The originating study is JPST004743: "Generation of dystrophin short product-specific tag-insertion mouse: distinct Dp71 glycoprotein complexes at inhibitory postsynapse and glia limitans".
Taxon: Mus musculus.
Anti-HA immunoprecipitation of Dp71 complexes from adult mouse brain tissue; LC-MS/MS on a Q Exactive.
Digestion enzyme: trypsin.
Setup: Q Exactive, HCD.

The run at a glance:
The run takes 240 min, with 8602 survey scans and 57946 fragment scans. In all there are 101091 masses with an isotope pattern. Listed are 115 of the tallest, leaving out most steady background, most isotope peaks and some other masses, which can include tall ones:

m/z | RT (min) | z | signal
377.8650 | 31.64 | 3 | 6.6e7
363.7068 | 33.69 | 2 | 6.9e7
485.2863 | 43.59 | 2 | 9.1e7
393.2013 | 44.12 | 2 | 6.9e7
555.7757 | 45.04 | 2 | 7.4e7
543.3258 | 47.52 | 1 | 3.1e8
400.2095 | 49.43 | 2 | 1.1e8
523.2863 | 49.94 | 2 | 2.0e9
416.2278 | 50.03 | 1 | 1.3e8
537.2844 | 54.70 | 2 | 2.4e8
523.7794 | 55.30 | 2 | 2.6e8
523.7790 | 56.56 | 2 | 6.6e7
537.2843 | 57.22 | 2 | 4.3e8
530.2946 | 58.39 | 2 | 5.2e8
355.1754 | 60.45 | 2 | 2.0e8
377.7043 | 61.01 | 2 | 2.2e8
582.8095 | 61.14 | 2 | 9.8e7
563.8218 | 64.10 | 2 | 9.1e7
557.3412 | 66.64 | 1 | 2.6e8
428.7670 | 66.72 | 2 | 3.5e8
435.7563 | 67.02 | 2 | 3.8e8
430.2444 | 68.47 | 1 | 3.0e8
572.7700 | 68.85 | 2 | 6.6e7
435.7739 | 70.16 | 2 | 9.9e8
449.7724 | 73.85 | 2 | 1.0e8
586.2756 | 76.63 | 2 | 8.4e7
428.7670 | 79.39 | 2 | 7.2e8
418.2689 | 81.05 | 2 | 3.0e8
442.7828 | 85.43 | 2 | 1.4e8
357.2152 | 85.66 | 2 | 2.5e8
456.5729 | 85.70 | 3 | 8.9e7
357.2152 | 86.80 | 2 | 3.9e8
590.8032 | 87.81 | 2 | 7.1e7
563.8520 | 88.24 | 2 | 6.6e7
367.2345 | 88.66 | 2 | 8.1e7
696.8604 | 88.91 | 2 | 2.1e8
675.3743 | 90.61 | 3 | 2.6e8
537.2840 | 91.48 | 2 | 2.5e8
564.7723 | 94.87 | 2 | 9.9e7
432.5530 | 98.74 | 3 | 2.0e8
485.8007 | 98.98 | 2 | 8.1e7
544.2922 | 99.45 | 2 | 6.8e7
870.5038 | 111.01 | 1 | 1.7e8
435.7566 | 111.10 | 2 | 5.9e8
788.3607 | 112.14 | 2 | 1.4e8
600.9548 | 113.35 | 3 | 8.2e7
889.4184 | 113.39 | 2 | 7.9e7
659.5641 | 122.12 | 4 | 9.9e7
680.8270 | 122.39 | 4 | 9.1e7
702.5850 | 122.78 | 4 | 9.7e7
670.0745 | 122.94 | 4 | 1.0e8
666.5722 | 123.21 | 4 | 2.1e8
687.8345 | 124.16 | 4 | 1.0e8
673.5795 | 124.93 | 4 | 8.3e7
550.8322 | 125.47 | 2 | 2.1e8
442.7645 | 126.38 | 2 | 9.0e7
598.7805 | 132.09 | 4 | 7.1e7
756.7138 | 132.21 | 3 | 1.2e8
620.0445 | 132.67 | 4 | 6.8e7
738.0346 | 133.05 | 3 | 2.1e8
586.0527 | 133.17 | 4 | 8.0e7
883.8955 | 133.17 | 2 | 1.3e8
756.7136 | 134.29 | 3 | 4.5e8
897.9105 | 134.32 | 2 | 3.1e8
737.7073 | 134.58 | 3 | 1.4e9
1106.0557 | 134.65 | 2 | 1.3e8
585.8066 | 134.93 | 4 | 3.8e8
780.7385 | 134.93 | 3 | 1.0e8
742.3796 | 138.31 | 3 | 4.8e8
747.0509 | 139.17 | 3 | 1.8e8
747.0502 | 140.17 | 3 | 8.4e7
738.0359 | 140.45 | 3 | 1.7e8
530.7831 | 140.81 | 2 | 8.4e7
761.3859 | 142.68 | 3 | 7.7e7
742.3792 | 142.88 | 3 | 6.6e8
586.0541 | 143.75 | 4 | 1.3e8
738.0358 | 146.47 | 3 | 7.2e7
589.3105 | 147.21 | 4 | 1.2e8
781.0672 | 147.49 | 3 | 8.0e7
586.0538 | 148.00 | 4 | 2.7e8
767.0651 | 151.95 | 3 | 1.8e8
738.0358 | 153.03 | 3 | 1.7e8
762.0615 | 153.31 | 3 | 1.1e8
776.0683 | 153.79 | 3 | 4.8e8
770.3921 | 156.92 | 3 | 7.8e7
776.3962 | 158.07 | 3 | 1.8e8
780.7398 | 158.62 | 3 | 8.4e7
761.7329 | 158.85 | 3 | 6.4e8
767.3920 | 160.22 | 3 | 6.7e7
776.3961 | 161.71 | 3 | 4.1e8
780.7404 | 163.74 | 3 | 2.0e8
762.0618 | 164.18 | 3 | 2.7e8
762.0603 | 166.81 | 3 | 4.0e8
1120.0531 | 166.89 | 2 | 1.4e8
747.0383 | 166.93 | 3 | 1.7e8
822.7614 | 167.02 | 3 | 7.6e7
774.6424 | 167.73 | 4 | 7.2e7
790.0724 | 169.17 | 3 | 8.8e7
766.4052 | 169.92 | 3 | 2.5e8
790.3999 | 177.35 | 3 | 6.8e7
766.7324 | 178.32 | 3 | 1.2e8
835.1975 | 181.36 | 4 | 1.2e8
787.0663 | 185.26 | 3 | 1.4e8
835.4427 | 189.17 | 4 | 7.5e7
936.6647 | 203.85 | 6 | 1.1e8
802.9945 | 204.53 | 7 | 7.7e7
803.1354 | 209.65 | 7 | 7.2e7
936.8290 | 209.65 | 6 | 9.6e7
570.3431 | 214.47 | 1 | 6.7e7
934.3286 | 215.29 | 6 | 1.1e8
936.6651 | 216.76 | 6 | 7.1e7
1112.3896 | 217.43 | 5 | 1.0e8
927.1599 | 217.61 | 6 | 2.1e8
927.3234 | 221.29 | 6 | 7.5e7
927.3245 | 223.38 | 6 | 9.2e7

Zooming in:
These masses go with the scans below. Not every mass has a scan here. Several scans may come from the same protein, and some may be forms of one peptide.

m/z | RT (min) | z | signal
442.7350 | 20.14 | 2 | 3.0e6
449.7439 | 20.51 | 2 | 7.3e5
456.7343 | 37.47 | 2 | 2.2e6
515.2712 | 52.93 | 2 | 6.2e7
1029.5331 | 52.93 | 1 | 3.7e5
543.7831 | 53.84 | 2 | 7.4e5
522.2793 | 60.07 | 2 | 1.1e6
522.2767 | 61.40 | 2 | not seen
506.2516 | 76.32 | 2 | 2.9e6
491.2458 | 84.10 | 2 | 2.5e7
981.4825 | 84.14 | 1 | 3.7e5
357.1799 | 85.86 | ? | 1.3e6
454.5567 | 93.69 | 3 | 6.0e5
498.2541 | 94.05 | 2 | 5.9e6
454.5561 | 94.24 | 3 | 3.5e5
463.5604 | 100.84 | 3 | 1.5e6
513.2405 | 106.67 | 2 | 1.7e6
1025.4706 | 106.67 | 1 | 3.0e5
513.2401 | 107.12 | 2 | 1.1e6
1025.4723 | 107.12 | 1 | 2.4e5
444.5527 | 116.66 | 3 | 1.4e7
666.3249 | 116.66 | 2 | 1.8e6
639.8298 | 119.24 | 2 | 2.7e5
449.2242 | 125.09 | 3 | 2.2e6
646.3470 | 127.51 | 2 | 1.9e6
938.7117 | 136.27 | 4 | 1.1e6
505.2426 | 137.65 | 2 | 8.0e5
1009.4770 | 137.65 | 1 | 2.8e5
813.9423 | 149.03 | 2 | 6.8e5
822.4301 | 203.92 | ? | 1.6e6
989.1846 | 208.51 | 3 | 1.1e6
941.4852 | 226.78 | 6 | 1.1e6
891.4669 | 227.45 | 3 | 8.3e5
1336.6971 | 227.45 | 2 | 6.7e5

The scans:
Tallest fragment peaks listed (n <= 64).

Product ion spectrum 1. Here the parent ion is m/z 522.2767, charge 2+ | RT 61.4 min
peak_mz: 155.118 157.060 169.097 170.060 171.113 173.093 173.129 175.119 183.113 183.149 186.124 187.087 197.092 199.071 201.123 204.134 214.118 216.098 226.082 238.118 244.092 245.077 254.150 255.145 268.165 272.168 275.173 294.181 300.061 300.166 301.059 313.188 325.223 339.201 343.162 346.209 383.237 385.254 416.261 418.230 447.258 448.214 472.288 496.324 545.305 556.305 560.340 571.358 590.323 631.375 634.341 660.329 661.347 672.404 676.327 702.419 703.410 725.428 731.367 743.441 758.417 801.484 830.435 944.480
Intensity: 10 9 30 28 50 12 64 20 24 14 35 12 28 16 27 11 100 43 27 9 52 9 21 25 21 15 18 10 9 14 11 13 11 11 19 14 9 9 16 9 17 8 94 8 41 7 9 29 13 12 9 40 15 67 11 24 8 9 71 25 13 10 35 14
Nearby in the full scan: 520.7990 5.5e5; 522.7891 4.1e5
Annotation: 416.261 is y3 +VQR[Methyl] | 545.305 is y4 +E | 660.329 is y5 +D | 731.367 is y6 +A | 830.435 is y7 +V | 944.480 is y8 +N | 214.118 is b2 +VN | 313.188 is b3 +V | 300.166 is y2-NH3 | 197.092 is b2-NH3 | 186.124 is a2
Top hit: VNVADEVQR[Methyl] (prob. 0.65)

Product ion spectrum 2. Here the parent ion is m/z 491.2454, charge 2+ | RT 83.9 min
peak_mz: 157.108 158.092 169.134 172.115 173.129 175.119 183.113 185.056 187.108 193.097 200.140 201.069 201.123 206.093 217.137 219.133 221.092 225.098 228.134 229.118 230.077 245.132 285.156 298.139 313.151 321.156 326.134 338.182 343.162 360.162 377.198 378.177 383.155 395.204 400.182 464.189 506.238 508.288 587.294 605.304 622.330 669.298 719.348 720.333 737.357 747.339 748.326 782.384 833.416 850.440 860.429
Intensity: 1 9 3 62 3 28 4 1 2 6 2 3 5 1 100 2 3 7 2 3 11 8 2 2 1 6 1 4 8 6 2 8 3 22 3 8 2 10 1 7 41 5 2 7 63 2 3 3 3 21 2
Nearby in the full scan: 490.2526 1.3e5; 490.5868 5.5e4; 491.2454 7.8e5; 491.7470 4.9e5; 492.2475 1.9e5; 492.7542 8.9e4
Annotation: 175.119 is y1 +R | 338.182 is y2 +Y | 395.204 is y3 +G | 508.288 is y4 +L | 622.330 is y5 +N | 737.357 is y6 +D | 850.440 is y7 +L | 245.132 is b2 +ML | 360.162 is b3 +D | 157.108 is y1-H2O | 158.092 is y1-NH3 | 321.156 is y2-NH3 | 378.177 is y3-NH3 | 605.304 is y5-NH3 | 719.348 is y6-H2O | 720.333 is y6-NH3 | 833.416 is y7-NH3 | 217.137 is a2 | 193.097 is GY-CO internal | 200.140 is NL-CO internal | 201.123 is LD-CO internal | 221.092 is GY internal | 228.134 is NL internal | 229.118 is LD internal | 230.077 is DN internal | 285.156 is NLG internal | 343.162 is LDN internal | 400.182 is DNLG internal
Top hit: MLDNLGYR (prob. 0.99)

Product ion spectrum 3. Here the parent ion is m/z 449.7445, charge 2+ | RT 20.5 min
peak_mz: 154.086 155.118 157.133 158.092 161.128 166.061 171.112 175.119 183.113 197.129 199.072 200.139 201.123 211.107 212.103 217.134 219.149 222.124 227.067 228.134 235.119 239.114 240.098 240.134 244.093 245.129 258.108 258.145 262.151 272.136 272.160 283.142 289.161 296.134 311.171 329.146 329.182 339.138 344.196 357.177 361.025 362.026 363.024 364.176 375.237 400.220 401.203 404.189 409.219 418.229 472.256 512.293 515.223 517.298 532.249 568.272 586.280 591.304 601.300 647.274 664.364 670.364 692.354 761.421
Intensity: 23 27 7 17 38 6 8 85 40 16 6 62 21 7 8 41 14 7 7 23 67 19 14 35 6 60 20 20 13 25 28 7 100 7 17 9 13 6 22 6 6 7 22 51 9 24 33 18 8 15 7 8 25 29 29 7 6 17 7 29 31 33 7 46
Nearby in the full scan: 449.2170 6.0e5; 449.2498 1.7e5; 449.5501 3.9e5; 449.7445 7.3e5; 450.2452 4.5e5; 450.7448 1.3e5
Annotation: 161.128 is y1 +K[Methyl] | 418.229 is y3 +QE | 517.298 is y4 +V | 664.364 is y5 +F | 761.421 is y6 +P | 235.119 is b2 +HP | 272.160 is y2-H2O | 400.220 is y3-H2O | 401.203 is y3-NH3 | 364.176 is b3-H2O | 591.304 is b5-H2O | 344.196 is PFV internal | 357.177 is VQE internal | 472.256 is PFVQ internal | 601.300 is PFVQE internal
Top hit: HPFVQEK[Methyl] (prob. 0.45) or HPFVQE[Methyl]K (prob. 0.45)

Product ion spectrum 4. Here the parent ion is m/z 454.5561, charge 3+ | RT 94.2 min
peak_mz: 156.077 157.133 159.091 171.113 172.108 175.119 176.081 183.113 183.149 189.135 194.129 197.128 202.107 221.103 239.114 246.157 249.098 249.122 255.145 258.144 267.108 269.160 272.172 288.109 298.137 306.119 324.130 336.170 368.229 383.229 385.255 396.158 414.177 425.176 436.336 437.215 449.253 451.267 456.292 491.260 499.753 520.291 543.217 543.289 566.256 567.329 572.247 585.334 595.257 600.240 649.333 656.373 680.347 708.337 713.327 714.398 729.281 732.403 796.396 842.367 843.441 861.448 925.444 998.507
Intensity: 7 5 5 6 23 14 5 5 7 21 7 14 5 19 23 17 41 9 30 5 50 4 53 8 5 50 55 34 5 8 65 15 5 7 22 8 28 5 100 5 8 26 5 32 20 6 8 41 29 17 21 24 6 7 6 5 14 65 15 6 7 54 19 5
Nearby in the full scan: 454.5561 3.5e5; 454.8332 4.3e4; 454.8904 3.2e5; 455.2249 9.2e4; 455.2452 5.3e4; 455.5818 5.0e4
Annotation: 189.135 is y1 +R[Methyl] | 336.170 is y2 +M[Oxidation] | 449.253 is y3 +L | 520.291 is y4 +A | 649.333 is y5 +E | 796.396 is y6 +F | 925.444 is y7 +E | 171.113 is b2 +LG | 437.215 is b4 +EH | 566.256 is b5 +E | 713.327 is b6 +F | 842.367 is b7 +E | 172.108 is y1-NH3 | 272.172 is y2-CH4SO | 385.255 is y3-CH4SO | 456.292 is y4-CH4SO | 585.334 is y5-CH4SO | 732.403 is y6-CH4SO | 861.448 is y7-CH4SO | 998.507 is y8-CH4SO
Top hit: LGEHEFEALM[Oxidation]R[Methyl] (prob. 0.90)

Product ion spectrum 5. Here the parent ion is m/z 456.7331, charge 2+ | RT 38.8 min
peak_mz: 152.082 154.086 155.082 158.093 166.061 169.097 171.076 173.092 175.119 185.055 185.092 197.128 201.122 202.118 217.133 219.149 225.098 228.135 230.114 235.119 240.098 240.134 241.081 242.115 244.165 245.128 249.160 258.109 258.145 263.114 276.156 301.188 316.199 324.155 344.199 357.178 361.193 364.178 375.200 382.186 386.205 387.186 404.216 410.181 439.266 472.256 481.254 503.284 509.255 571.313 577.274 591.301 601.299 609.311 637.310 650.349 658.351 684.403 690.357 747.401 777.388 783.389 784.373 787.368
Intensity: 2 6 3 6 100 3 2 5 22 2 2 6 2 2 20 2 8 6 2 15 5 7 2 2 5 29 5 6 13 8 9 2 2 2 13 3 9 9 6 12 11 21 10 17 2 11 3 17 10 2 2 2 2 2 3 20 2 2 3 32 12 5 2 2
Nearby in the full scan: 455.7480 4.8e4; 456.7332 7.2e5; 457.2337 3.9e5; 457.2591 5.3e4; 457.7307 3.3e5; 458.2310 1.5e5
Annotation: 276.156 is y2 +EK | 404.216 is y3 +Q | 503.284 is y4 +V | 650.349 is y5 +F | 747.401 is y6 +P | 166.061 is b1 +[Formyl]-H | 263.114 is b2 +P | 410.181 is b3 +F | 509.255 is b4 +V | 637.310 is b5 +Q | 258.145 is y2-H2O | 386.205 is y3-H2O | 387.186 is y3-NH3 | 235.119 is a2 | 382.186 is a3 | 481.254 is a4 | 609.311 is a5 | 217.133 is PF-CO internal | 228.135 is VQ internal | 230.114 is QE-CO internal | 240.098 is QE-H2O internal | 245.128 is PF internal | 258.109 is QE internal | 344.199 is PFV internal | 357.178 is VQE internal | 375.200 is FVQ internal | 472.256 is PFVQ internal | 601.299 is PFVQE internal
Top hit: [Formyl]-HPFVQEK (prob. 0.90)

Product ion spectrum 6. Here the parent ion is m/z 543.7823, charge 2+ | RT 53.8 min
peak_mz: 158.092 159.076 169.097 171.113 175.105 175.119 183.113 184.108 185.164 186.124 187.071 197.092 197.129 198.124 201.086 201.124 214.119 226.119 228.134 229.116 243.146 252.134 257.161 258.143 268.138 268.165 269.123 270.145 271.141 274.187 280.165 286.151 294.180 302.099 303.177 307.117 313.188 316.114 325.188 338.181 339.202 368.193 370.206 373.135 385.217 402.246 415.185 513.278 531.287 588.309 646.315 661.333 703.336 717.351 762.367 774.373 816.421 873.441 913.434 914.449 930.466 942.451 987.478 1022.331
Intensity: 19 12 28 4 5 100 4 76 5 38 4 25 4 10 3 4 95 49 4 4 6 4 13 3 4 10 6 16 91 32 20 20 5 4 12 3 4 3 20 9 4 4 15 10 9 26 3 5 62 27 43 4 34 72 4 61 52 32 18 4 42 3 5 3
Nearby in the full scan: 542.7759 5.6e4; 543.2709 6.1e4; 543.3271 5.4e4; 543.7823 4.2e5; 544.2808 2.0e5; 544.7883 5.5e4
Annotation: 175.119 is y1 +R | 303.177 is y2 +Q | 402.246 is y3 +V | 531.287 is y4 +E | 646.315 is y5 +D | 717.351 is y6 +A | 816.421 is y7 +V | 930.466 is y8 +N | 271.141 is b2 +[Carbamidomethyl]-VN | 370.206 is b3 +V | 158.092 is y1-NH3 | 286.151 is y2-NH3 | 385.217 is y3-NH3 | 513.278 is y4-H2O | 913.434 is y8-NH3 | 243.146 is a2 | 159.076 is AD-CO internal | 171.113 is VA internal | 186.124 is NV-CO internal | 187.071 is AD internal | 201.124 is EV-CO internal | 214.119 is NV internal | 228.134 is VQ internal | 229.116 is EV internal | 316.114 is ADE internal | 415.185 is VADE internal
Top hit: [Carbamidomethyl]-VNVADEVQR (prob. 0.75)

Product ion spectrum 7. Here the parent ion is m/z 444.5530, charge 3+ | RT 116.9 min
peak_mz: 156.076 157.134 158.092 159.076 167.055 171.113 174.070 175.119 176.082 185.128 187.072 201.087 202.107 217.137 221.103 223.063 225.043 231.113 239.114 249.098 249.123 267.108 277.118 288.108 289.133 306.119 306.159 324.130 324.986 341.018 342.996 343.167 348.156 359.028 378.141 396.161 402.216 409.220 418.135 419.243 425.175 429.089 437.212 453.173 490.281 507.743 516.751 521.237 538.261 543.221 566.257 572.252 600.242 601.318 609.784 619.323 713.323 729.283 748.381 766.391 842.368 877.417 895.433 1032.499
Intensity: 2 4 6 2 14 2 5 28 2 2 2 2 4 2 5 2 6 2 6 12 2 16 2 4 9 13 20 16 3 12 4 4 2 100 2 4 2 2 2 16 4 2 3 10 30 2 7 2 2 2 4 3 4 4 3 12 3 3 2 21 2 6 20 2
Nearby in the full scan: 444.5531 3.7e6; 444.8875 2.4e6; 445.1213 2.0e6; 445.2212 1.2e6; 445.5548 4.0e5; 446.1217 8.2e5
Relative to scan 4, this peptide measures about 30.01 Da lighter. Shared peaks include scan 4's b2, b4, b5, b6 and b7. Shifted by that mass: scan 4's y2 to 306.159, y3 to 419.243, y4 to 490.281, y5 to 619.323, y6 to 766.391.
Annotation: 175.119 is y1 +R | 306.159 is y2 +M | 419.243 is y3 +L | 490.281 is y4 +A | 619.323 is y5 +E | 766.391 is y6 +F | 895.433 is y7 +E | 1032.499 is y8 +H | 516.751 is y8²⁺ | 609.784 is y10²⁺ +GE | 171.113 is b2 +LG | 437.212 is b4 +EH | 566.257 is b5 +E | 713.323 is b6 +F | 842.368 is b7 +E | 158.092 is y1-NH3 | 289.133 is y2-NH3 | 402.216 is y3-NH3 | 601.318 is y5-H2O | 748.381 is y6-H2O | 877.417 is y7-H2O | 507.743 is y8-H2O²⁺ | 409.220 is a4 | 538.261 is a5 | 157.134 is AL-CO internal | 159.076 is GE-CO internal | 185.128 is AL internal | 187.072 is GE internal | 201.087 is EA internal | 239.114 is EH-CO internal | 249.098 is EH-H2O internal | 249.123 is EF-CO internal | 267.108 is EH internal | 277.118 is EF internal | 306.119 is GEH-H2O internal | 324.130 is GEH internal | 348.156 is FEA internal | 453.173 is GEHE internal | 543.221 is EHEF internal
Top hit: LGEHEFEALMR (prob. 0.99)

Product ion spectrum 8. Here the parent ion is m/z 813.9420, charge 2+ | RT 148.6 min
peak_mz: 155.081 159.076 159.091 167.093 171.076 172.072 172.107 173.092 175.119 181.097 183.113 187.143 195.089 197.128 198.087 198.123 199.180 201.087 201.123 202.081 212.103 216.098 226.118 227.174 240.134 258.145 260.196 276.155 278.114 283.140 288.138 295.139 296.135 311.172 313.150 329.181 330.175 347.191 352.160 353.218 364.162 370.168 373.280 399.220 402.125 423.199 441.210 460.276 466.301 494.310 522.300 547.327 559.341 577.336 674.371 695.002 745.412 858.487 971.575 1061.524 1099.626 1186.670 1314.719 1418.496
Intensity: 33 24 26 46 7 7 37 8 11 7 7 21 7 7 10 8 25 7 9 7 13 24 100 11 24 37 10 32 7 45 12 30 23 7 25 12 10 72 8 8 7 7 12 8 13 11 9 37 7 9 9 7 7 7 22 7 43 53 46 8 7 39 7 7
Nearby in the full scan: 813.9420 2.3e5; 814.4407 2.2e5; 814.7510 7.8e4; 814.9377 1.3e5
Annotation: 276.155 is y2 +EK | 347.191 is y3 +A | 460.276 is y4 +I | 559.341 is y5 +V | 674.371 is y6 +S[Formyl] | 745.412 is y7 +A | 858.487 is y8 +L | 971.575 is y9 +L | 1099.626 is y10 +Q | 1186.670 is y11 +S | 1314.719 is y12 +Q | 159.076 is b2 +SA | 216.098 is b3 +G | 313.150 is b4 +P | 441.210 is b5 +Q | 258.145 is y2-H2O | 329.181 is y3-H2O | 198.087 is b3-H2O | 295.139 is b4-H2O | 423.199 is b5-H2O | 155.081 is GP internal | 173.092 is AE-CO internal | 198.123 is PQ-CO internal | 199.180 is LL-CO internal | 201.087 is AE internal | 226.118 is PQ internal | 227.174 is LL internal | 283.140 is GPQ internal | 399.220 is LAS[Formyl]V internal
Top hit: SAGPQSQLLAS[Formyl]VIAEK (prob. 0.90)

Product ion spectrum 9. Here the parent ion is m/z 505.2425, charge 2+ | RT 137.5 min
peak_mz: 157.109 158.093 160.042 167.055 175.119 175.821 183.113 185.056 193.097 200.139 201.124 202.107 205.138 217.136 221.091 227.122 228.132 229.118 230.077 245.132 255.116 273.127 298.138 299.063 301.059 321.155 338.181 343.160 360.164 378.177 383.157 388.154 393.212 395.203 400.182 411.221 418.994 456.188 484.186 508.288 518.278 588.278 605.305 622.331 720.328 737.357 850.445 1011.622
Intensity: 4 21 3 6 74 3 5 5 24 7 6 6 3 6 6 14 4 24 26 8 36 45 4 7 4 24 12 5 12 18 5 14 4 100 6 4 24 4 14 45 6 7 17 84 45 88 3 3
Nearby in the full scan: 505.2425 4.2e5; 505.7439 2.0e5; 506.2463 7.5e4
Relative to scan 2, this peptide measures about 27.99 Da heavier. Shared peaks include scan 2's y1, y2, y3, y4, y5, y6 and y7. Moved by the same mass: scan 2's b2 to 273.127, b3 to 388.154.
Annotation: 175.119 is y1 +R | 338.181 is y2 +Y | 395.203 is y3 +G | 508.288 is y4 +L | 622.331 is y5 +N | 737.357 is y6 +D | 850.445 is y7 +L | 160.042 is b1 +[Formyl]-M | 273.127 is b2 +L | 388.154 is b3 +D | 157.109 is y1-H2O | 158.093 is y1-NH3 | 321.155 is y2-NH3 | 378.177 is y3-NH3 | 605.305 is y5-NH3 | 720.328 is y6-NH3 | 255.116 is b2-H2O | 484.186 is b4-H2O | 245.132 is a2 | 193.097 is GY-CO internal | 200.139 is NL-CO internal | 201.124 is LD-CO internal | 221.091 is GY internal | 228.132 is NL internal | 229.118 is LD internal | 230.077 is DN internal | 343.160 is LDN internal | 400.182 is DNLG internal
Top hit: [Formyl]-MLDNLGYR (prob. 0.90)

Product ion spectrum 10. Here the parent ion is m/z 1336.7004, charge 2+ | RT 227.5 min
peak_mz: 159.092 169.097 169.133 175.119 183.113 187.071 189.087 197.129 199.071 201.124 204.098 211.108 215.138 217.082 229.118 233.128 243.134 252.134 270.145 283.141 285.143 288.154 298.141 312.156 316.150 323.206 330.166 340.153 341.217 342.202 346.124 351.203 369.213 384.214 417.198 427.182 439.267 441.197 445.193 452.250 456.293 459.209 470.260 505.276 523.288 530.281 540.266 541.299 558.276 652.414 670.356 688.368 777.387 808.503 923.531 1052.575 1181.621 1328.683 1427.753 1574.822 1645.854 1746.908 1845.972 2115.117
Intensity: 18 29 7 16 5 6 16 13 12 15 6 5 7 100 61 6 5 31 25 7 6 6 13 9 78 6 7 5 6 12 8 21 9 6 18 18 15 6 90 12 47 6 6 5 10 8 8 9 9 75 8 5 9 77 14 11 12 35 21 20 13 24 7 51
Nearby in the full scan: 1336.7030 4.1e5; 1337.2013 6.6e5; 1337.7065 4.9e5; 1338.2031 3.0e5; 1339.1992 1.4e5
Annotation: 175.119 is y1 +R | 456.293 is y4 +PAL | 652.414 is y6 +PV | 808.503 is y8 +GV | 923.531 is y9 +D | 1052.575 is y10 +E | 1181.621 is y11 +E | 1328.683 is y12 +F | 1427.753 is y13 +V | 1574.822 is y14 +F | 1645.854 is y15 +A | 1746.908 is y16 +T | 1845.972 is y17 +V | 2115.117 is y20 +PAT | 217.082 is b2 +SE | 316.150 is b3 +V | 445.193 is b4 +E | 558.276 is b5 +I | 439.267 is y4-NH3 | 199.071 is b2-H2O | 298.141 is b3-H2O | 427.182 is b4-H2O | 540.266 is b5-H2O | 189.087 is a2 | 288.154 is a3 | 417.198 is a4 | 530.281 is a5 | 169.097 is PA internal | 169.133 is VP-CO internal | 183.113 is TV-H2O internal | 197.129 is VP internal | 201.124 is TV internal | 211.108 is EV-H2O internal | 215.138 is EI-CO internal | 229.118 is EV internal | 243.134 is EI internal | 252.134 is PAT-H2O internal | 270.145 is PAT internal | 342.202 is VEI internal | 369.213 is PATV internal | 470.260 is PATVT internal | 541.299 is PATVTA internal
Top hit: SEVEIPATVTAFVFEEDGVPVPALR (prob. 0.99)

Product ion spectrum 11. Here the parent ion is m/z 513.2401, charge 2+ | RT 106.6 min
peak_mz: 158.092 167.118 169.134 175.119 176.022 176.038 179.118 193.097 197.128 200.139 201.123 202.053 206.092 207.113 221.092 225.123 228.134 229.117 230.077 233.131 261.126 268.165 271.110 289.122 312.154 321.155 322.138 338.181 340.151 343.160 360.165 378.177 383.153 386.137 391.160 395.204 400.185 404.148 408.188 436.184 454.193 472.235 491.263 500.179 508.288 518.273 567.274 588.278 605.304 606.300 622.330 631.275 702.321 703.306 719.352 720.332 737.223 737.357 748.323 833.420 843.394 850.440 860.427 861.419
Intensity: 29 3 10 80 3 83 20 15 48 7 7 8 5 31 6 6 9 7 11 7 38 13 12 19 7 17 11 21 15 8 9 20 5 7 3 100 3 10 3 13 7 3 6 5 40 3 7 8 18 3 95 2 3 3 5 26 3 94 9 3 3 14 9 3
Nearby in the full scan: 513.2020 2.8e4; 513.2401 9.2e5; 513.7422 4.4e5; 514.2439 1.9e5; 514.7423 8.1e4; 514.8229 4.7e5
Compared with scan 9, the neutral mass is about 16.00 Da heavier. The peaks in common include scan 9's y1, y2, y3, y4, y5, y6 and y7. Moved by the same mass: scan 9's b1 to 176.038, b2 to 289.122, b3 to 404.148.
Annotation: 175.119 is y1 +R | 338.181 is y2 +Y | 395.204 is y3 +G | 508.288 is y4 +L | 622.330 is y5 +N | 737.357 is y6 +D | 850.440 is y7 +L | 176.038 is b1 +[Formyl]-M[Oxidation] | 289.122 is b2 +L | 404.148 is b3 +D | 631.275 is b5 +NL | 158.092 is y1-NH3 | 321.155 is y2-NH3 | 378.177 is y3-NH3 | 491.263 is y4-NH3 | 605.304 is y5-NH3 | 719.352 is y6-H2O | 720.332 is y6-NH3 | 833.420 is y7-NH3 | 225.123 is b2-CH4SO | 271.110 is b2-H2O | 340.151 is b3-CH4SO | 386.137 is b3-H2O | 454.193 is b4-CH4SO | 500.179 is b4-H2O | 567.274 is b5-CH4SO | 261.126 is a2 | 193.097 is GY-CO internal | 200.139 is NL-CO internal | 201.123 is LD-CO internal | 221.092 is GY internal | 228.134 is NL internal | 229.117 is LD internal | 230.077 is DN internal | 343.160 is LDN internal | 400.185 is DNLG internal
Top hit: [Formyl]-M[Oxidation]LDNLGYR (prob. 0.90)

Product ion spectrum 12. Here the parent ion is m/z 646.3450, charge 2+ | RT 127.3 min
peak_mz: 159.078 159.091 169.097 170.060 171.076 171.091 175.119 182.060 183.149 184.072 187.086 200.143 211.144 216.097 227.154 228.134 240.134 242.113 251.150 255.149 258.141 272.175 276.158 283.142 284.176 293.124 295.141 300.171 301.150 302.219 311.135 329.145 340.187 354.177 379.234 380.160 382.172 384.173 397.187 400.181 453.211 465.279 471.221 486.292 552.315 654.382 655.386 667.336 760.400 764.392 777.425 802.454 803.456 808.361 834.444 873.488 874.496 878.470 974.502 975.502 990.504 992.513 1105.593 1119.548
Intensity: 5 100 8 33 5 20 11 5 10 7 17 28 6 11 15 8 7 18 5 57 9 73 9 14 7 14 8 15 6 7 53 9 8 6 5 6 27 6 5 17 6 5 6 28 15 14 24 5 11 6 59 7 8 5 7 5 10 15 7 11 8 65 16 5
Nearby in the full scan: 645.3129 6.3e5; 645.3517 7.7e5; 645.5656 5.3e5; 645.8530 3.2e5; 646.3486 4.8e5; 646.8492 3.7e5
Annotation: 302.219 is y2 +LR[Methyl] | 465.279 is y3 +Y | 777.425 is y6 +PNT | 878.470 is y7 +T | 992.513 is y8 +N | 1105.593 is y9 +L | 300.171 is b2 +WL | 760.400 is y6-NH3 | 974.502 is y8-H2O | 975.502 is y8-NH3 | 397.187 is b3-NH3 | 272.175 is a2 | 159.091 is Imm-W
Top hit: WLNTPNTYLR[Methyl] (prob. 0.60)

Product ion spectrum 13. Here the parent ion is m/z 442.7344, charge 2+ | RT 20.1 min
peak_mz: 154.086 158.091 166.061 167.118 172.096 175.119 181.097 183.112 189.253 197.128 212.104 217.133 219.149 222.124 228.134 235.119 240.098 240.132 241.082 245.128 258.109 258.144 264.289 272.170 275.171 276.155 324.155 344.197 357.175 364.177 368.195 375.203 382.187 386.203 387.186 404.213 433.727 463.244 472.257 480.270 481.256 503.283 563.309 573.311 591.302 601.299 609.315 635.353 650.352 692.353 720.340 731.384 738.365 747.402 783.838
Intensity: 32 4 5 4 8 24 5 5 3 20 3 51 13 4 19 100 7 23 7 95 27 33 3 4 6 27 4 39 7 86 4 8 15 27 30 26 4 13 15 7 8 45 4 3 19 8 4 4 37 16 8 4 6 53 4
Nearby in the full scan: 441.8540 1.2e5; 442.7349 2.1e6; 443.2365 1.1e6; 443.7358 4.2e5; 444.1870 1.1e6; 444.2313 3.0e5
Relative to scan 5, this peptide measures about 28.00 Da lighter. The peaks in common include scan 5's y2, y3, y4, y5 and y6. Shifted by that mass: scan 5's b2 to 235.119, b3 to 382.187, b4 to 481.256, b5 to 609.315.
Annotation: 276.155 is y2 +EK | 404.213 is y3 +Q | 503.283 is y4 +V | 650.352 is y5 +F | 747.402 is y6 +P | 235.119 is b2 +HP | 382.187 is b3 +F | 481.256 is b4 +V | 609.315 is b5 +Q | 258.144 is y2-H2O | 386.203 is y3-H2O | 387.186 is y3-NH3 | 364.177 is b3-H2O | 463.244 is b4-H2O | 591.302 is b5-H2O | 720.340 is b6-H2O | 433.727 is parent-H2O²⁺ | 217.133 is PF-CO internal | 228.134 is VQ internal | 240.098 is QE-H2O internal | 245.128 is PF internal | 258.109 is QE internal | 344.197 is PFV internal | 357.175 is VQE internal | 375.203 is FVQ internal | 472.257 is PFVQ internal | 601.299 is PFVQE internal
Top hit: HPFVQEK (prob. 0.99)

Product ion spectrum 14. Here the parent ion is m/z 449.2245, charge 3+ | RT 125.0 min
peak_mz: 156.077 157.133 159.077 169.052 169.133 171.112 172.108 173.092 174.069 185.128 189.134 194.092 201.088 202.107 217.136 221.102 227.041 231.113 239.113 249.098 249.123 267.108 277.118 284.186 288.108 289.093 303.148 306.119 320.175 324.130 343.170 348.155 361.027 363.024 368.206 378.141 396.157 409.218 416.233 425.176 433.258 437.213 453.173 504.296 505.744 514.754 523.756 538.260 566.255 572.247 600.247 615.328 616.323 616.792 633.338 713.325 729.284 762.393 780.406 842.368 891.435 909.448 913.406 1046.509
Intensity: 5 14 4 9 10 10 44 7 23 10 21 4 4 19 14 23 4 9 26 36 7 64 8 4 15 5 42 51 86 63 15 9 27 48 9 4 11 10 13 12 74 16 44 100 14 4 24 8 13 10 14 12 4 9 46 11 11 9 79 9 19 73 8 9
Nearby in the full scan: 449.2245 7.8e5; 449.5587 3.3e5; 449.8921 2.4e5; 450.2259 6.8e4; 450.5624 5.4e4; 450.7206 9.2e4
Against scan 7, the neutral mass is about 14.01 Da heavier. The peaks in common include scan 7's b2, b4, b5, b6 and b7. Moved by the same mass: scan 7's y1 to 189.134, y2 to 320.175, y3 to 433.258, y4 to 504.296, y5 to 633.338.
Annotation: 189.134 is y1 +R[Methyl] | 320.175 is y2 +M | 433.258 is y3 +L | 504.296 is y4 +A | 633.338 is y5 +E | 780.406 is y6 +F | 909.448 is y7 +E | 1046.509 is y8 +H | 523.756 is y8²⁺ | 616.792 is y10²⁺ +GE | 171.112 is b2 +LG | 437.213 is b4 +EH | 566.255 is b5 +E | 713.325 is b6 +F | 842.368 is b7 +E | 913.406 is b8 +A | 172.108 is y1-NH3 | 303.148 is y2-NH3 | 416.233 is y3-NH3 | 615.328 is y5-H2O | 762.393 is y6-H2O | 891.435 is y7-H2O | 514.754 is y8-H2O²⁺ | 409.218 is a4 | 538.260 is a5 | 157.133 is AL-CO internal | 173.092 is EA-CO internal | 185.128 is AL internal | 201.088 is EA internal | 239.113 is EH-CO internal | 249.098 is EH-H2O internal | 249.123 is EF-CO internal | 267.108 is EH internal | 277.118 is EF internal | 306.119 is GEH-H2O internal | 324.130 is GEH internal | 348.155 is FEA internal | 453.173 is GEHE internal
Top hit: LGEHEFEALMR[Methyl] (prob. 0.90)

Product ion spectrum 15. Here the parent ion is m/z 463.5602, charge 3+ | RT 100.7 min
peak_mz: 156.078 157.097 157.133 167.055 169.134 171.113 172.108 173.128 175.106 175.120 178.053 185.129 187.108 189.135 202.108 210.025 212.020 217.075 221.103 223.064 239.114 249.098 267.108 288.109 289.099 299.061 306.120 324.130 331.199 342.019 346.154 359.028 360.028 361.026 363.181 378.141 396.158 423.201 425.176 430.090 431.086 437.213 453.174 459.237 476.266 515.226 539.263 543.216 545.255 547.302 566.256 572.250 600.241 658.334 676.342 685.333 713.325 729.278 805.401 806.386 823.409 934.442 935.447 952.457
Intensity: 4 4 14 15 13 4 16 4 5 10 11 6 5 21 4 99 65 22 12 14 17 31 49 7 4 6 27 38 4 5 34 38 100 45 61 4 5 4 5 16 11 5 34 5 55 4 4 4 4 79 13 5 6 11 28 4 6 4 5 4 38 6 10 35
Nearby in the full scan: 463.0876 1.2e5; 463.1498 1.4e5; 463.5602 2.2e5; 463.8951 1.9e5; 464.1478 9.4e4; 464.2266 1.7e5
Compared with scan 7, this peptide measures about 57.02 Da heavier. The peaks in common include that scan's b2, b4, b5, b6 and y1. Moved by the same mass: scan 7's y2 to 363.181, y3 to 476.266, y4 to 547.302, y5 to 676.342, y6 to 823.409.
Annotation: 175.120 is y1 +R | 363.181 is y2 +M[Carbamidomethyl] | 476.266 is y3 +L | 547.302 is y4 +A | 676.342 is y5 +E | 823.409 is y6 +F | 952.457 is y7 +E | 545.255 is y8²⁺ +H | 171.113 is b2 +LG | 437.213 is b4 +EH | 566.256 is b5 +E | 713.325 is b6 +F | 346.154 is y2-NH3 | 459.237 is y3-NH3 | 658.334 is y5-H2O | 805.401 is y6-H2O | 806.386 is y6-NH3 | 934.442 is y7-H2O | 685.333 is a6 | 306.120 is GEH-H2O internal | 324.130 is GEH internal | 453.174 is GEHE internal | 543.216 is EHEF internal
Top hit: LGEHEFEALM[Carbamidomethyl]R (prob. 0.90)

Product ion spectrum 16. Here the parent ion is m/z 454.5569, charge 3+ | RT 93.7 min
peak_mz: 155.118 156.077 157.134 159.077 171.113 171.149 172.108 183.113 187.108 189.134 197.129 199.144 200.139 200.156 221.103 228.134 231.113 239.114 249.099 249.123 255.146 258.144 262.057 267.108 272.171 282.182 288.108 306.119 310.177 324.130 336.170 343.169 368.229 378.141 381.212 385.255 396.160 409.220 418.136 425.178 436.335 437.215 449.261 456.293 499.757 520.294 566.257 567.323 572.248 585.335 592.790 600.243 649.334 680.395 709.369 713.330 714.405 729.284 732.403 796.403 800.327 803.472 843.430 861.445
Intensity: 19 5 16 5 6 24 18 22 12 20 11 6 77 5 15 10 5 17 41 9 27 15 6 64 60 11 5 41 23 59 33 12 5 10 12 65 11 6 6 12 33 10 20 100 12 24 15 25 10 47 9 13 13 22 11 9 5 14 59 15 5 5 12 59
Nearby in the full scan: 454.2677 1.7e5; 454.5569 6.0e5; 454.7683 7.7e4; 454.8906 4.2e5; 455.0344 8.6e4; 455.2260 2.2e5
Annotation: 189.134 is y1 +R[Methyl] | 336.170 is y2 +M[Oxidation] | 520.294 is y4 +AL | 649.334 is y5 +E | 796.403 is y6 +F | 171.113 is b2 +LG | 437.215 is b4 +EH | 566.257 is b5 +E | 713.330 is b6 +F | 172.108 is y1-NH3 | 272.171 is y2-CH4SO | 385.255 is y3-CH4SO | 456.293 is y4-CH4SO | 585.335 is y5-CH4SO | 732.403 is y6-CH4SO | 861.445 is y7-CH4SO | 409.220 is a4
Top hit: LGEHEFEALM[Oxidation]R[Methyl] (prob. 0.40)

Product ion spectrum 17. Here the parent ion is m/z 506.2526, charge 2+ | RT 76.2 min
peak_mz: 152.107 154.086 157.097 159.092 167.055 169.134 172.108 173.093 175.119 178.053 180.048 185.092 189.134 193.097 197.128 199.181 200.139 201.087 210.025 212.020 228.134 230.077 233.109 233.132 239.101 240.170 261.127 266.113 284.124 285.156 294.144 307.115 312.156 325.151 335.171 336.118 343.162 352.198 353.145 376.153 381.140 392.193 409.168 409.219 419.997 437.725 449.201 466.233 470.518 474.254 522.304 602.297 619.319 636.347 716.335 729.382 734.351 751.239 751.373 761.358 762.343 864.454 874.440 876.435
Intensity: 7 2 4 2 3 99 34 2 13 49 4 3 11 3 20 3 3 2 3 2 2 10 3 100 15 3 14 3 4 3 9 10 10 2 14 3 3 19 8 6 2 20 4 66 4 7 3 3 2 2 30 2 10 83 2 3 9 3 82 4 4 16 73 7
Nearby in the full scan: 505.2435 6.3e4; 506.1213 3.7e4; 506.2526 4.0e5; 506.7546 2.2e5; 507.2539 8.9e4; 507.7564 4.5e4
Annotation: 189.134 is y1 +R[Methyl] | 352.198 is y2 +Y | 409.219 is y3 +G | 522.304 is y4 +L | 636.347 is y5 +N | 751.373 is y6 +D | 864.454 is y7 +L | 261.127 is b2 +M[Oxidation]L | 376.153 is b3 +D | 172.108 is y1-NH3 | 335.171 is y2-NH3 | 392.193 is y3-NH3 | 619.319 is y5-NH3 | 734.351 is y6-NH3 | 197.128 is b2-CH4SO | 312.156 is b3-CH4SO | 233.132 is a2 | 474.254 is parent-CH4SO²⁺ | 200.139 is NL-CO internal | 228.134 is NL internal | 230.077 is DN internal | 285.156 is NLG internal | 343.162 is LDN internal
Top hit: M[Oxidation]LDNLGYR[Methyl] (prob. 0.90)

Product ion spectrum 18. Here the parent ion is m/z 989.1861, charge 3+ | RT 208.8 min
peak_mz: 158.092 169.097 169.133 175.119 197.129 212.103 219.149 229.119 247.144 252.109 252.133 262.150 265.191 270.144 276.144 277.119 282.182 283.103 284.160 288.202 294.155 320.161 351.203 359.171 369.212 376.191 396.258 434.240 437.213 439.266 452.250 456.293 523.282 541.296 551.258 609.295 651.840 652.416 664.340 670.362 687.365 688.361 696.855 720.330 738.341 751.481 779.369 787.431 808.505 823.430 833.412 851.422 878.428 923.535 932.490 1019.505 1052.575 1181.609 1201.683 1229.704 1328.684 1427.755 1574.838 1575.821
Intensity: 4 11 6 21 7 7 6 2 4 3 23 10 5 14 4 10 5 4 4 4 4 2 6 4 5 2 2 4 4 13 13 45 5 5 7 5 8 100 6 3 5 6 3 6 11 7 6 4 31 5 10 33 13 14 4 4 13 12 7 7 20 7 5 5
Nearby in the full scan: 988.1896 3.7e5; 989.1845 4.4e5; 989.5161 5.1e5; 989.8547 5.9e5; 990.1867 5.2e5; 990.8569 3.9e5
Against scan 10, the neutral mass is about 293.15 Da heavier. Shared peaks include that scan's y6, y8, y9, y10, y11, y12, y13 and y14. Shifted by that mass: scan 10's b3 to 609.295 (b5 here), b4 to 738.341 (b6 here), b5 to 851.422 (b7 here).
Annotation: 175.119 is y1 +R | 288.202 is y2 +L | 456.293 is y4 +PA | 652.416 is y6 +PV | 751.481 is y7 +V | 808.505 is y8 +G | 923.535 is y9 +D | 1052.575 is y10 +E | 1181.609 is y11 +E | 1328.684 is y12 +F | 1427.755 is y13 +V | 1574.838 is y14 +F | 823.430 is y15²⁺ +A | 294.155 is b2 +[Formyl]-HK | 609.295 is b5 +SEV | 738.341 is b6 +E | 851.422 is b7 +I | 1019.505 is b9 +PA | 158.092 is y1-NH3 | 439.266 is y4-NH3 | 276.144 is b2-H2O | 720.330 is b6-H2O | 833.412 is b7-H2O | 651.840 is b12-H2O²⁺ | 687.365 is b13-H2O²⁺ | 169.097 is PA internal | 169.133 is VP-CO internal | 197.129 is VP internal | 219.149 is FV-CO internal | 229.119 is EV internal | 247.144 is FV internal | 252.133 is PAT-H2O internal | 270.144 is PAT internal | 277.119 is FE internal | 282.182 is IPA internal | 320.161 is TAF internal | 369.212 is PATV internal | 541.296 is PATVTA internal
Top hit: [Formyl]-HKSEVEIPATVTAFVFEEDGVPVPALR (prob. 0.85)

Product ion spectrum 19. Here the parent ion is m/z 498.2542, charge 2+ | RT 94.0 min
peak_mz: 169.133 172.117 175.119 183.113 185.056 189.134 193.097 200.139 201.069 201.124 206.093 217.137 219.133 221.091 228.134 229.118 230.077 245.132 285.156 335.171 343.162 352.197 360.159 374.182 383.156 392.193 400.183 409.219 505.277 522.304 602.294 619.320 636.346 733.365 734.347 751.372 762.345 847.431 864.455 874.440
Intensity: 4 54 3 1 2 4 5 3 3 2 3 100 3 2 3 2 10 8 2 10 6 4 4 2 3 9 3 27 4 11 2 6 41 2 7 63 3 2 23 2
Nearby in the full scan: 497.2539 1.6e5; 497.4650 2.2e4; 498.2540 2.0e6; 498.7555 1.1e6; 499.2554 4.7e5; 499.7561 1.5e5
Compared with scan 2, the neutral mass is about 14.02 Da heavier. Recurring here: that scan's b2 and b3. Shifted by that mass: that scan's y1 to 189.134, y2 to 352.197, y3 to 409.219, y4 to 522.304, y5 to 636.346.
Annotation: 189.134 is y1 +R[Methyl] | 352.197 is y2 +Y | 409.219 is y3 +G | 522.304 is y4 +L | 636.346 is y5 +N | 751.372 is y6 +D | 864.455 is y7 +L | 245.132 is b2 +ML | 360.159 is b3 +D | 335.171 is y2-NH3 | 392.193 is y3-NH3 | 505.277 is y4-NH3 | 619.320 is y5-NH3 | 733.365 is y6-H2O | 734.347 is y6-NH3 | 847.431 is y7-NH3 | 217.137 is a2 | 193.097 is GY-CO internal | 200.139 is NL-CO internal | 201.124 is LD-CO internal | 221.091 is GY internal | 228.134 is NL internal | 229.118 is LD internal | 230.077 is DN internal | 285.156 is NLG internal | 343.162 is LDN internal | 400.183 is DNLG internal
Top hit: MLDNLGYR[Methyl] (prob. 0.90)

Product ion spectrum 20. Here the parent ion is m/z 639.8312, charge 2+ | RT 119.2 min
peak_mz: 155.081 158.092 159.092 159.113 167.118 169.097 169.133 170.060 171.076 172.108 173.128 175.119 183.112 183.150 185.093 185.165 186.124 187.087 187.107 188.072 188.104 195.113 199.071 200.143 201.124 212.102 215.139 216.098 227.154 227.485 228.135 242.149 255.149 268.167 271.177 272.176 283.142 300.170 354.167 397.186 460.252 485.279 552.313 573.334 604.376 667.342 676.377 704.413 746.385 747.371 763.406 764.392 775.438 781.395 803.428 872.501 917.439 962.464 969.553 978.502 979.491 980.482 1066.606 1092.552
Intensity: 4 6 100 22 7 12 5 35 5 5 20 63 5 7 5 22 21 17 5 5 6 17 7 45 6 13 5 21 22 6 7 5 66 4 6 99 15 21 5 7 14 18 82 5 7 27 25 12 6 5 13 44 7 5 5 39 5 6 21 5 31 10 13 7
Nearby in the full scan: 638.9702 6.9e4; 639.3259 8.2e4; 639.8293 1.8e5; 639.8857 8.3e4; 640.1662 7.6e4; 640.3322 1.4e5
Annotation: 175.119 is y1 +R | 552.313 is y4 +TYL | 667.342 is y5 +N[Deamidated] | 764.392 is y6 +P | 979.491 is y8 +NT | 300.170 is b2 +WL | 158.092 is y1-NH3 | 271.177 is y2-NH3 | 746.385 is y6-H2O | 747.371 is y6-NH3 | 962.464 is y8-NH3 | 397.186 is b3-NH3 | 272.176 is a2 | 188.104 is NT-CO internal | 216.098 is NT internal | 228.135 is LN internal | 159.092 is Imm-W
Top hit: WLNTPN[Deamidated]TYLR (prob. 0.99)

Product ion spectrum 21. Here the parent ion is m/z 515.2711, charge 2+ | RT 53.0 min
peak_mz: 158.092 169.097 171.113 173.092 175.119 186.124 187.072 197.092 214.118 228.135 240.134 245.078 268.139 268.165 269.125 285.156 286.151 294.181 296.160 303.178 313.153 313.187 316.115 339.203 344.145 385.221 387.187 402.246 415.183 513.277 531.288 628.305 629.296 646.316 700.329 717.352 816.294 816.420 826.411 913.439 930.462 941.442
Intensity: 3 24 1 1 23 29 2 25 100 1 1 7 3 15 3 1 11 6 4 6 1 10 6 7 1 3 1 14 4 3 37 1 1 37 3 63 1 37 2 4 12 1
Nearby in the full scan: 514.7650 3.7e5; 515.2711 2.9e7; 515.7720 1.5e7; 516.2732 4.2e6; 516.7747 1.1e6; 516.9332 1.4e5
Annotation: 175.119 is y1 +R | 303.178 is y2 +Q | 402.246 is y3 +V | 531.288 is y4 +E | 646.316 is y5 +D | 717.352 is y6 +A | 816.420 is y7 +V | 930.462 is y8 +N | 214.118 is b2 +VN | 313.187 is b3 +V | 158.092 is y1-NH3 | 286.151 is y2-NH3 | 385.221 is y3-NH3 | 513.277 is y4-H2O | 700.329 is y6-NH3 | 913.439 is y8-NH3 | 197.092 is b2-NH3 | 296.160 is b3-NH3 | 186.124 is a2 | 171.113 is VA internal | 187.072 is AD internal | 228.135 is VQ internal | 245.078 is DE internal | 285.156 is NVA internal | 316.115 is ADE internal | 344.145 is DEV internal | 415.183 is VADE internal
Top hit: VNVADEVQR (prob. 0.99)

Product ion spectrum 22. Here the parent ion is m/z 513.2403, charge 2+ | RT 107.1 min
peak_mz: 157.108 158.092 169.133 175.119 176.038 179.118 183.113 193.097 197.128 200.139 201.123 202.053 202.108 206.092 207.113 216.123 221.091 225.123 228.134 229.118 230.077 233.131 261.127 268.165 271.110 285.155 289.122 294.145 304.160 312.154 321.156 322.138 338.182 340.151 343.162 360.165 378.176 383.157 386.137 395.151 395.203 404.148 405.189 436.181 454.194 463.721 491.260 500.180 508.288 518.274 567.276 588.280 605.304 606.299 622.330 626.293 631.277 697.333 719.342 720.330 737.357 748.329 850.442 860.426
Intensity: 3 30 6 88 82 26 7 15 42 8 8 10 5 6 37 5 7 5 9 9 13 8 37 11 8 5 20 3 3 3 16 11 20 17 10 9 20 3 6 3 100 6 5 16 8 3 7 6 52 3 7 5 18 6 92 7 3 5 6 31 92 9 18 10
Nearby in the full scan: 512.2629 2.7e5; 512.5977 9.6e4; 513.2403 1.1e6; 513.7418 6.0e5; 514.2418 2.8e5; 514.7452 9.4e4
Same precursor as scan 11. The peaks in common include that scan's b5, y1, y2, y3, y4, y5, y6 and y7.
Annotation: 175.119 is y1 +R | 338.182 is y2 +Y | 395.203 is y3 +G | 508.288 is y4 +L | 622.330 is y5 +N | 737.357 is y6 +D | 850.442 is y7 +L | 176.038 is b1 +[Formyl]-M[Oxidation] | 289.122 is b2 +L | 404.148 is b3 +D | 631.277 is b5 +NL | 157.108 is y1-H2O | 158.092 is y1-NH3 | 321.156 is y2-NH3 | 378.176 is y3-NH3 | 491.260 is y4-NH3 | 605.304 is y5-NH3 | 719.342 is y6-H2O | 720.330 is y6-NH3 | 225.123 is b2-CH4SO | 271.110 is b2-H2O | 340.151 is b3-CH4SO | 386.137 is b3-H2O | 454.194 is b4-CH4SO | 500.180 is b4-H2O | 567.276 is b5-CH4SO | 261.127 is a2 | 193.097 is GY-CO internal | 200.139 is NL-CO internal | 201.123 is LD-CO internal | 221.091 is GY internal | 228.134 is NL internal | 229.118 is LD internal | 230.077 is DN internal | 285.155 is NLG internal | 343.162 is LDN internal
Top hit: [Formyl]-M[Oxidation]LDNLGYR (prob. 0.90)

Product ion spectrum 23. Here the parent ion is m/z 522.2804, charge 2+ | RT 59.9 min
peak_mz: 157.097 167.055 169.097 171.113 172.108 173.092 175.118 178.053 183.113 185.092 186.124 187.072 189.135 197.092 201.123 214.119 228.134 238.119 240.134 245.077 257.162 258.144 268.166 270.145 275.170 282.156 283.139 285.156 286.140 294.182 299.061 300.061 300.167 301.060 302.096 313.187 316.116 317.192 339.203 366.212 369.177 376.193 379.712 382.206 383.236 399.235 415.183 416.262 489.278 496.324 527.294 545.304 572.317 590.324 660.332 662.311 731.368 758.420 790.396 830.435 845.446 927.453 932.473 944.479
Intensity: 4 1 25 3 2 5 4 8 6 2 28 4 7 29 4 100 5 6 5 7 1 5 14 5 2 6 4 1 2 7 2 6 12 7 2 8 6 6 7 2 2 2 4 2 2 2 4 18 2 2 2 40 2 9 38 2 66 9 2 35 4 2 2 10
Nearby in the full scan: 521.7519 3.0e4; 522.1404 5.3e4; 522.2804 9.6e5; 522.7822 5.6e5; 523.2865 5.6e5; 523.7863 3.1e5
Relative to scan 21, the neutral mass is about 14.02 Da heavier. Recurring here: scan 21's b2 and b3. Moved by the same mass: that scan's y1 to 189.135, y2 to 317.192, y3 to 416.262, y4 to 545.304, y5 to 660.332.
Annotation: 189.135 is y1 +R[Methyl] | 317.192 is y2 +Q | 416.262 is y3 +V | 545.304 is y4 +E | 660.332 is y5 +D | 731.368 is y6 +A | 830.435 is y7 +V | 944.479 is y8 +N | 214.119 is b2 +VN | 313.187 is b3 +V | 172.108 is y1-NH3 | 300.167 is y2-NH3 | 399.235 is y3-NH3 | 527.294 is y4-H2O | 927.453 is y8-NH3 | 197.092 is b2-NH3 | 366.212 is b4-H2O | 186.124 is a2 | 171.113 is VA internal | 187.072 is AD internal | 228.134 is VQ internal | 245.077 is DE internal | 285.156 is NVA internal | 286.140 is VAD internal | 316.116 is ADE internal | 415.183 is VADE internal
Top hit: VNVADEVQR[Methyl] (prob. 0.90)

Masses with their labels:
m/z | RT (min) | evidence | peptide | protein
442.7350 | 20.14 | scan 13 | HPFVQEK | Add2
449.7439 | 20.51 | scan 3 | HPFVQEK[Methyl] (site uncertain) | Add2
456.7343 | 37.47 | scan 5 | [Formyl]-HPFVQEK | Add2
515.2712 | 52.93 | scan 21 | VNVADEVQR | Add2
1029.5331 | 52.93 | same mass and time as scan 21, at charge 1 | VNVADEVQR | Add2
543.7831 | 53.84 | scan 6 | [Carbamidomethyl]-VNVADEVQR (uncertain) | Add2, if the peptide is right
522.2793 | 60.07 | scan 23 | VNVADEVQR[Methyl] | Add2
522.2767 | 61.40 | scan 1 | VNVADEVQR[Methyl] (uncertain) | Add2, if the peptide is right
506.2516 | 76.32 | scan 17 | M[Oxidation]LDNLGYR[Methyl] | Add2 (or a close relative)
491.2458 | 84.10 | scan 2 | MLDNLGYR | Add2 (or a close relative)
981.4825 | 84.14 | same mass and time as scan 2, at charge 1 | MLDNLGYR | Add2 (or a close relative)
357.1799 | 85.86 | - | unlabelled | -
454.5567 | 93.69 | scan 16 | LGEHEFEALM[Oxidation]R[Methyl] (only a guess) | Add2, if the peptide is right
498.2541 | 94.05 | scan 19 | MLDNLGYR[Methyl] | Add2 (or a close relative)
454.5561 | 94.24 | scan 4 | LGEHEFEALM[Oxidation]R[Methyl] | Add2
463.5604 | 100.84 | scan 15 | LGEHEFEALM[Carbamidomethyl]R | Add2
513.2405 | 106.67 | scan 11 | [Formyl]-M[Oxidation]LDNLGYR | Add2 (or a close relative)
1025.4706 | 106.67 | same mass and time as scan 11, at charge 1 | [Formyl]-M[Oxidation]LDNLGYR | Add2 (or a close relative)
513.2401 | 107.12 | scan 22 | [Formyl]-M[Oxidation]LDNLGYR | Add2 (or a close relative)
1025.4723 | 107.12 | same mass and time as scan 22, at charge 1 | [Formyl]-M[Oxidation]LDNLGYR | Add2 (or a close relative)
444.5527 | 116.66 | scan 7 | LGEHEFEALMR | Add2
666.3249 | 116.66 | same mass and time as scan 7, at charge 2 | LGEHEFEALMR | Add2
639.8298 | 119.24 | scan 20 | WLNTPN[Deamidated]TYLR | Add2
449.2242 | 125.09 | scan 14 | LGEHEFEALMR[Methyl] | Add2
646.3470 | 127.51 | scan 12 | WLNTPNTYLR[Methyl] (uncertain) | Add2, if the peptide is right
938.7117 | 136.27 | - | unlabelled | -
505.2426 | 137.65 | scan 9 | [Formyl]-MLDNLGYR | Add2 (or a close relative)
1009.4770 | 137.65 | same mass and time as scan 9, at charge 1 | [Formyl]-MLDNLGYR | Add2 (or a close relative)
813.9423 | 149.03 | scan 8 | SAGPQSQLLAS[Formyl]VIAEK | Add2
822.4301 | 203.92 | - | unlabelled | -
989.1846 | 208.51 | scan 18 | [Formyl]-HKSEVEIPATVTAFVFEEDGVPVPALR | Add2
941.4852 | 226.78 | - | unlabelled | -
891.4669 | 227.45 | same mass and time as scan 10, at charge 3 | SEVEIPATVTAFVFEEDGVPVPALR | Add2
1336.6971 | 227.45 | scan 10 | SEVEIPATVTAFVFEEDGVPVPALR | Add2

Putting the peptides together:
- Scans 2, 3, 4, 5, 7, 8, 9, 10, 11, 13, 14, 15, 17, 18, 19, 20, 21, 22 and 23: 8 peptides of Beta-adducin (Add2, Q9QYB8). These scans cover residues 360-378, 385-391, 394-420, 433-451 and 512-527 of its 725 residues. 1 of the peptides could also come from a close relative. Scans 1, 6, 12 and 16 may belong here too.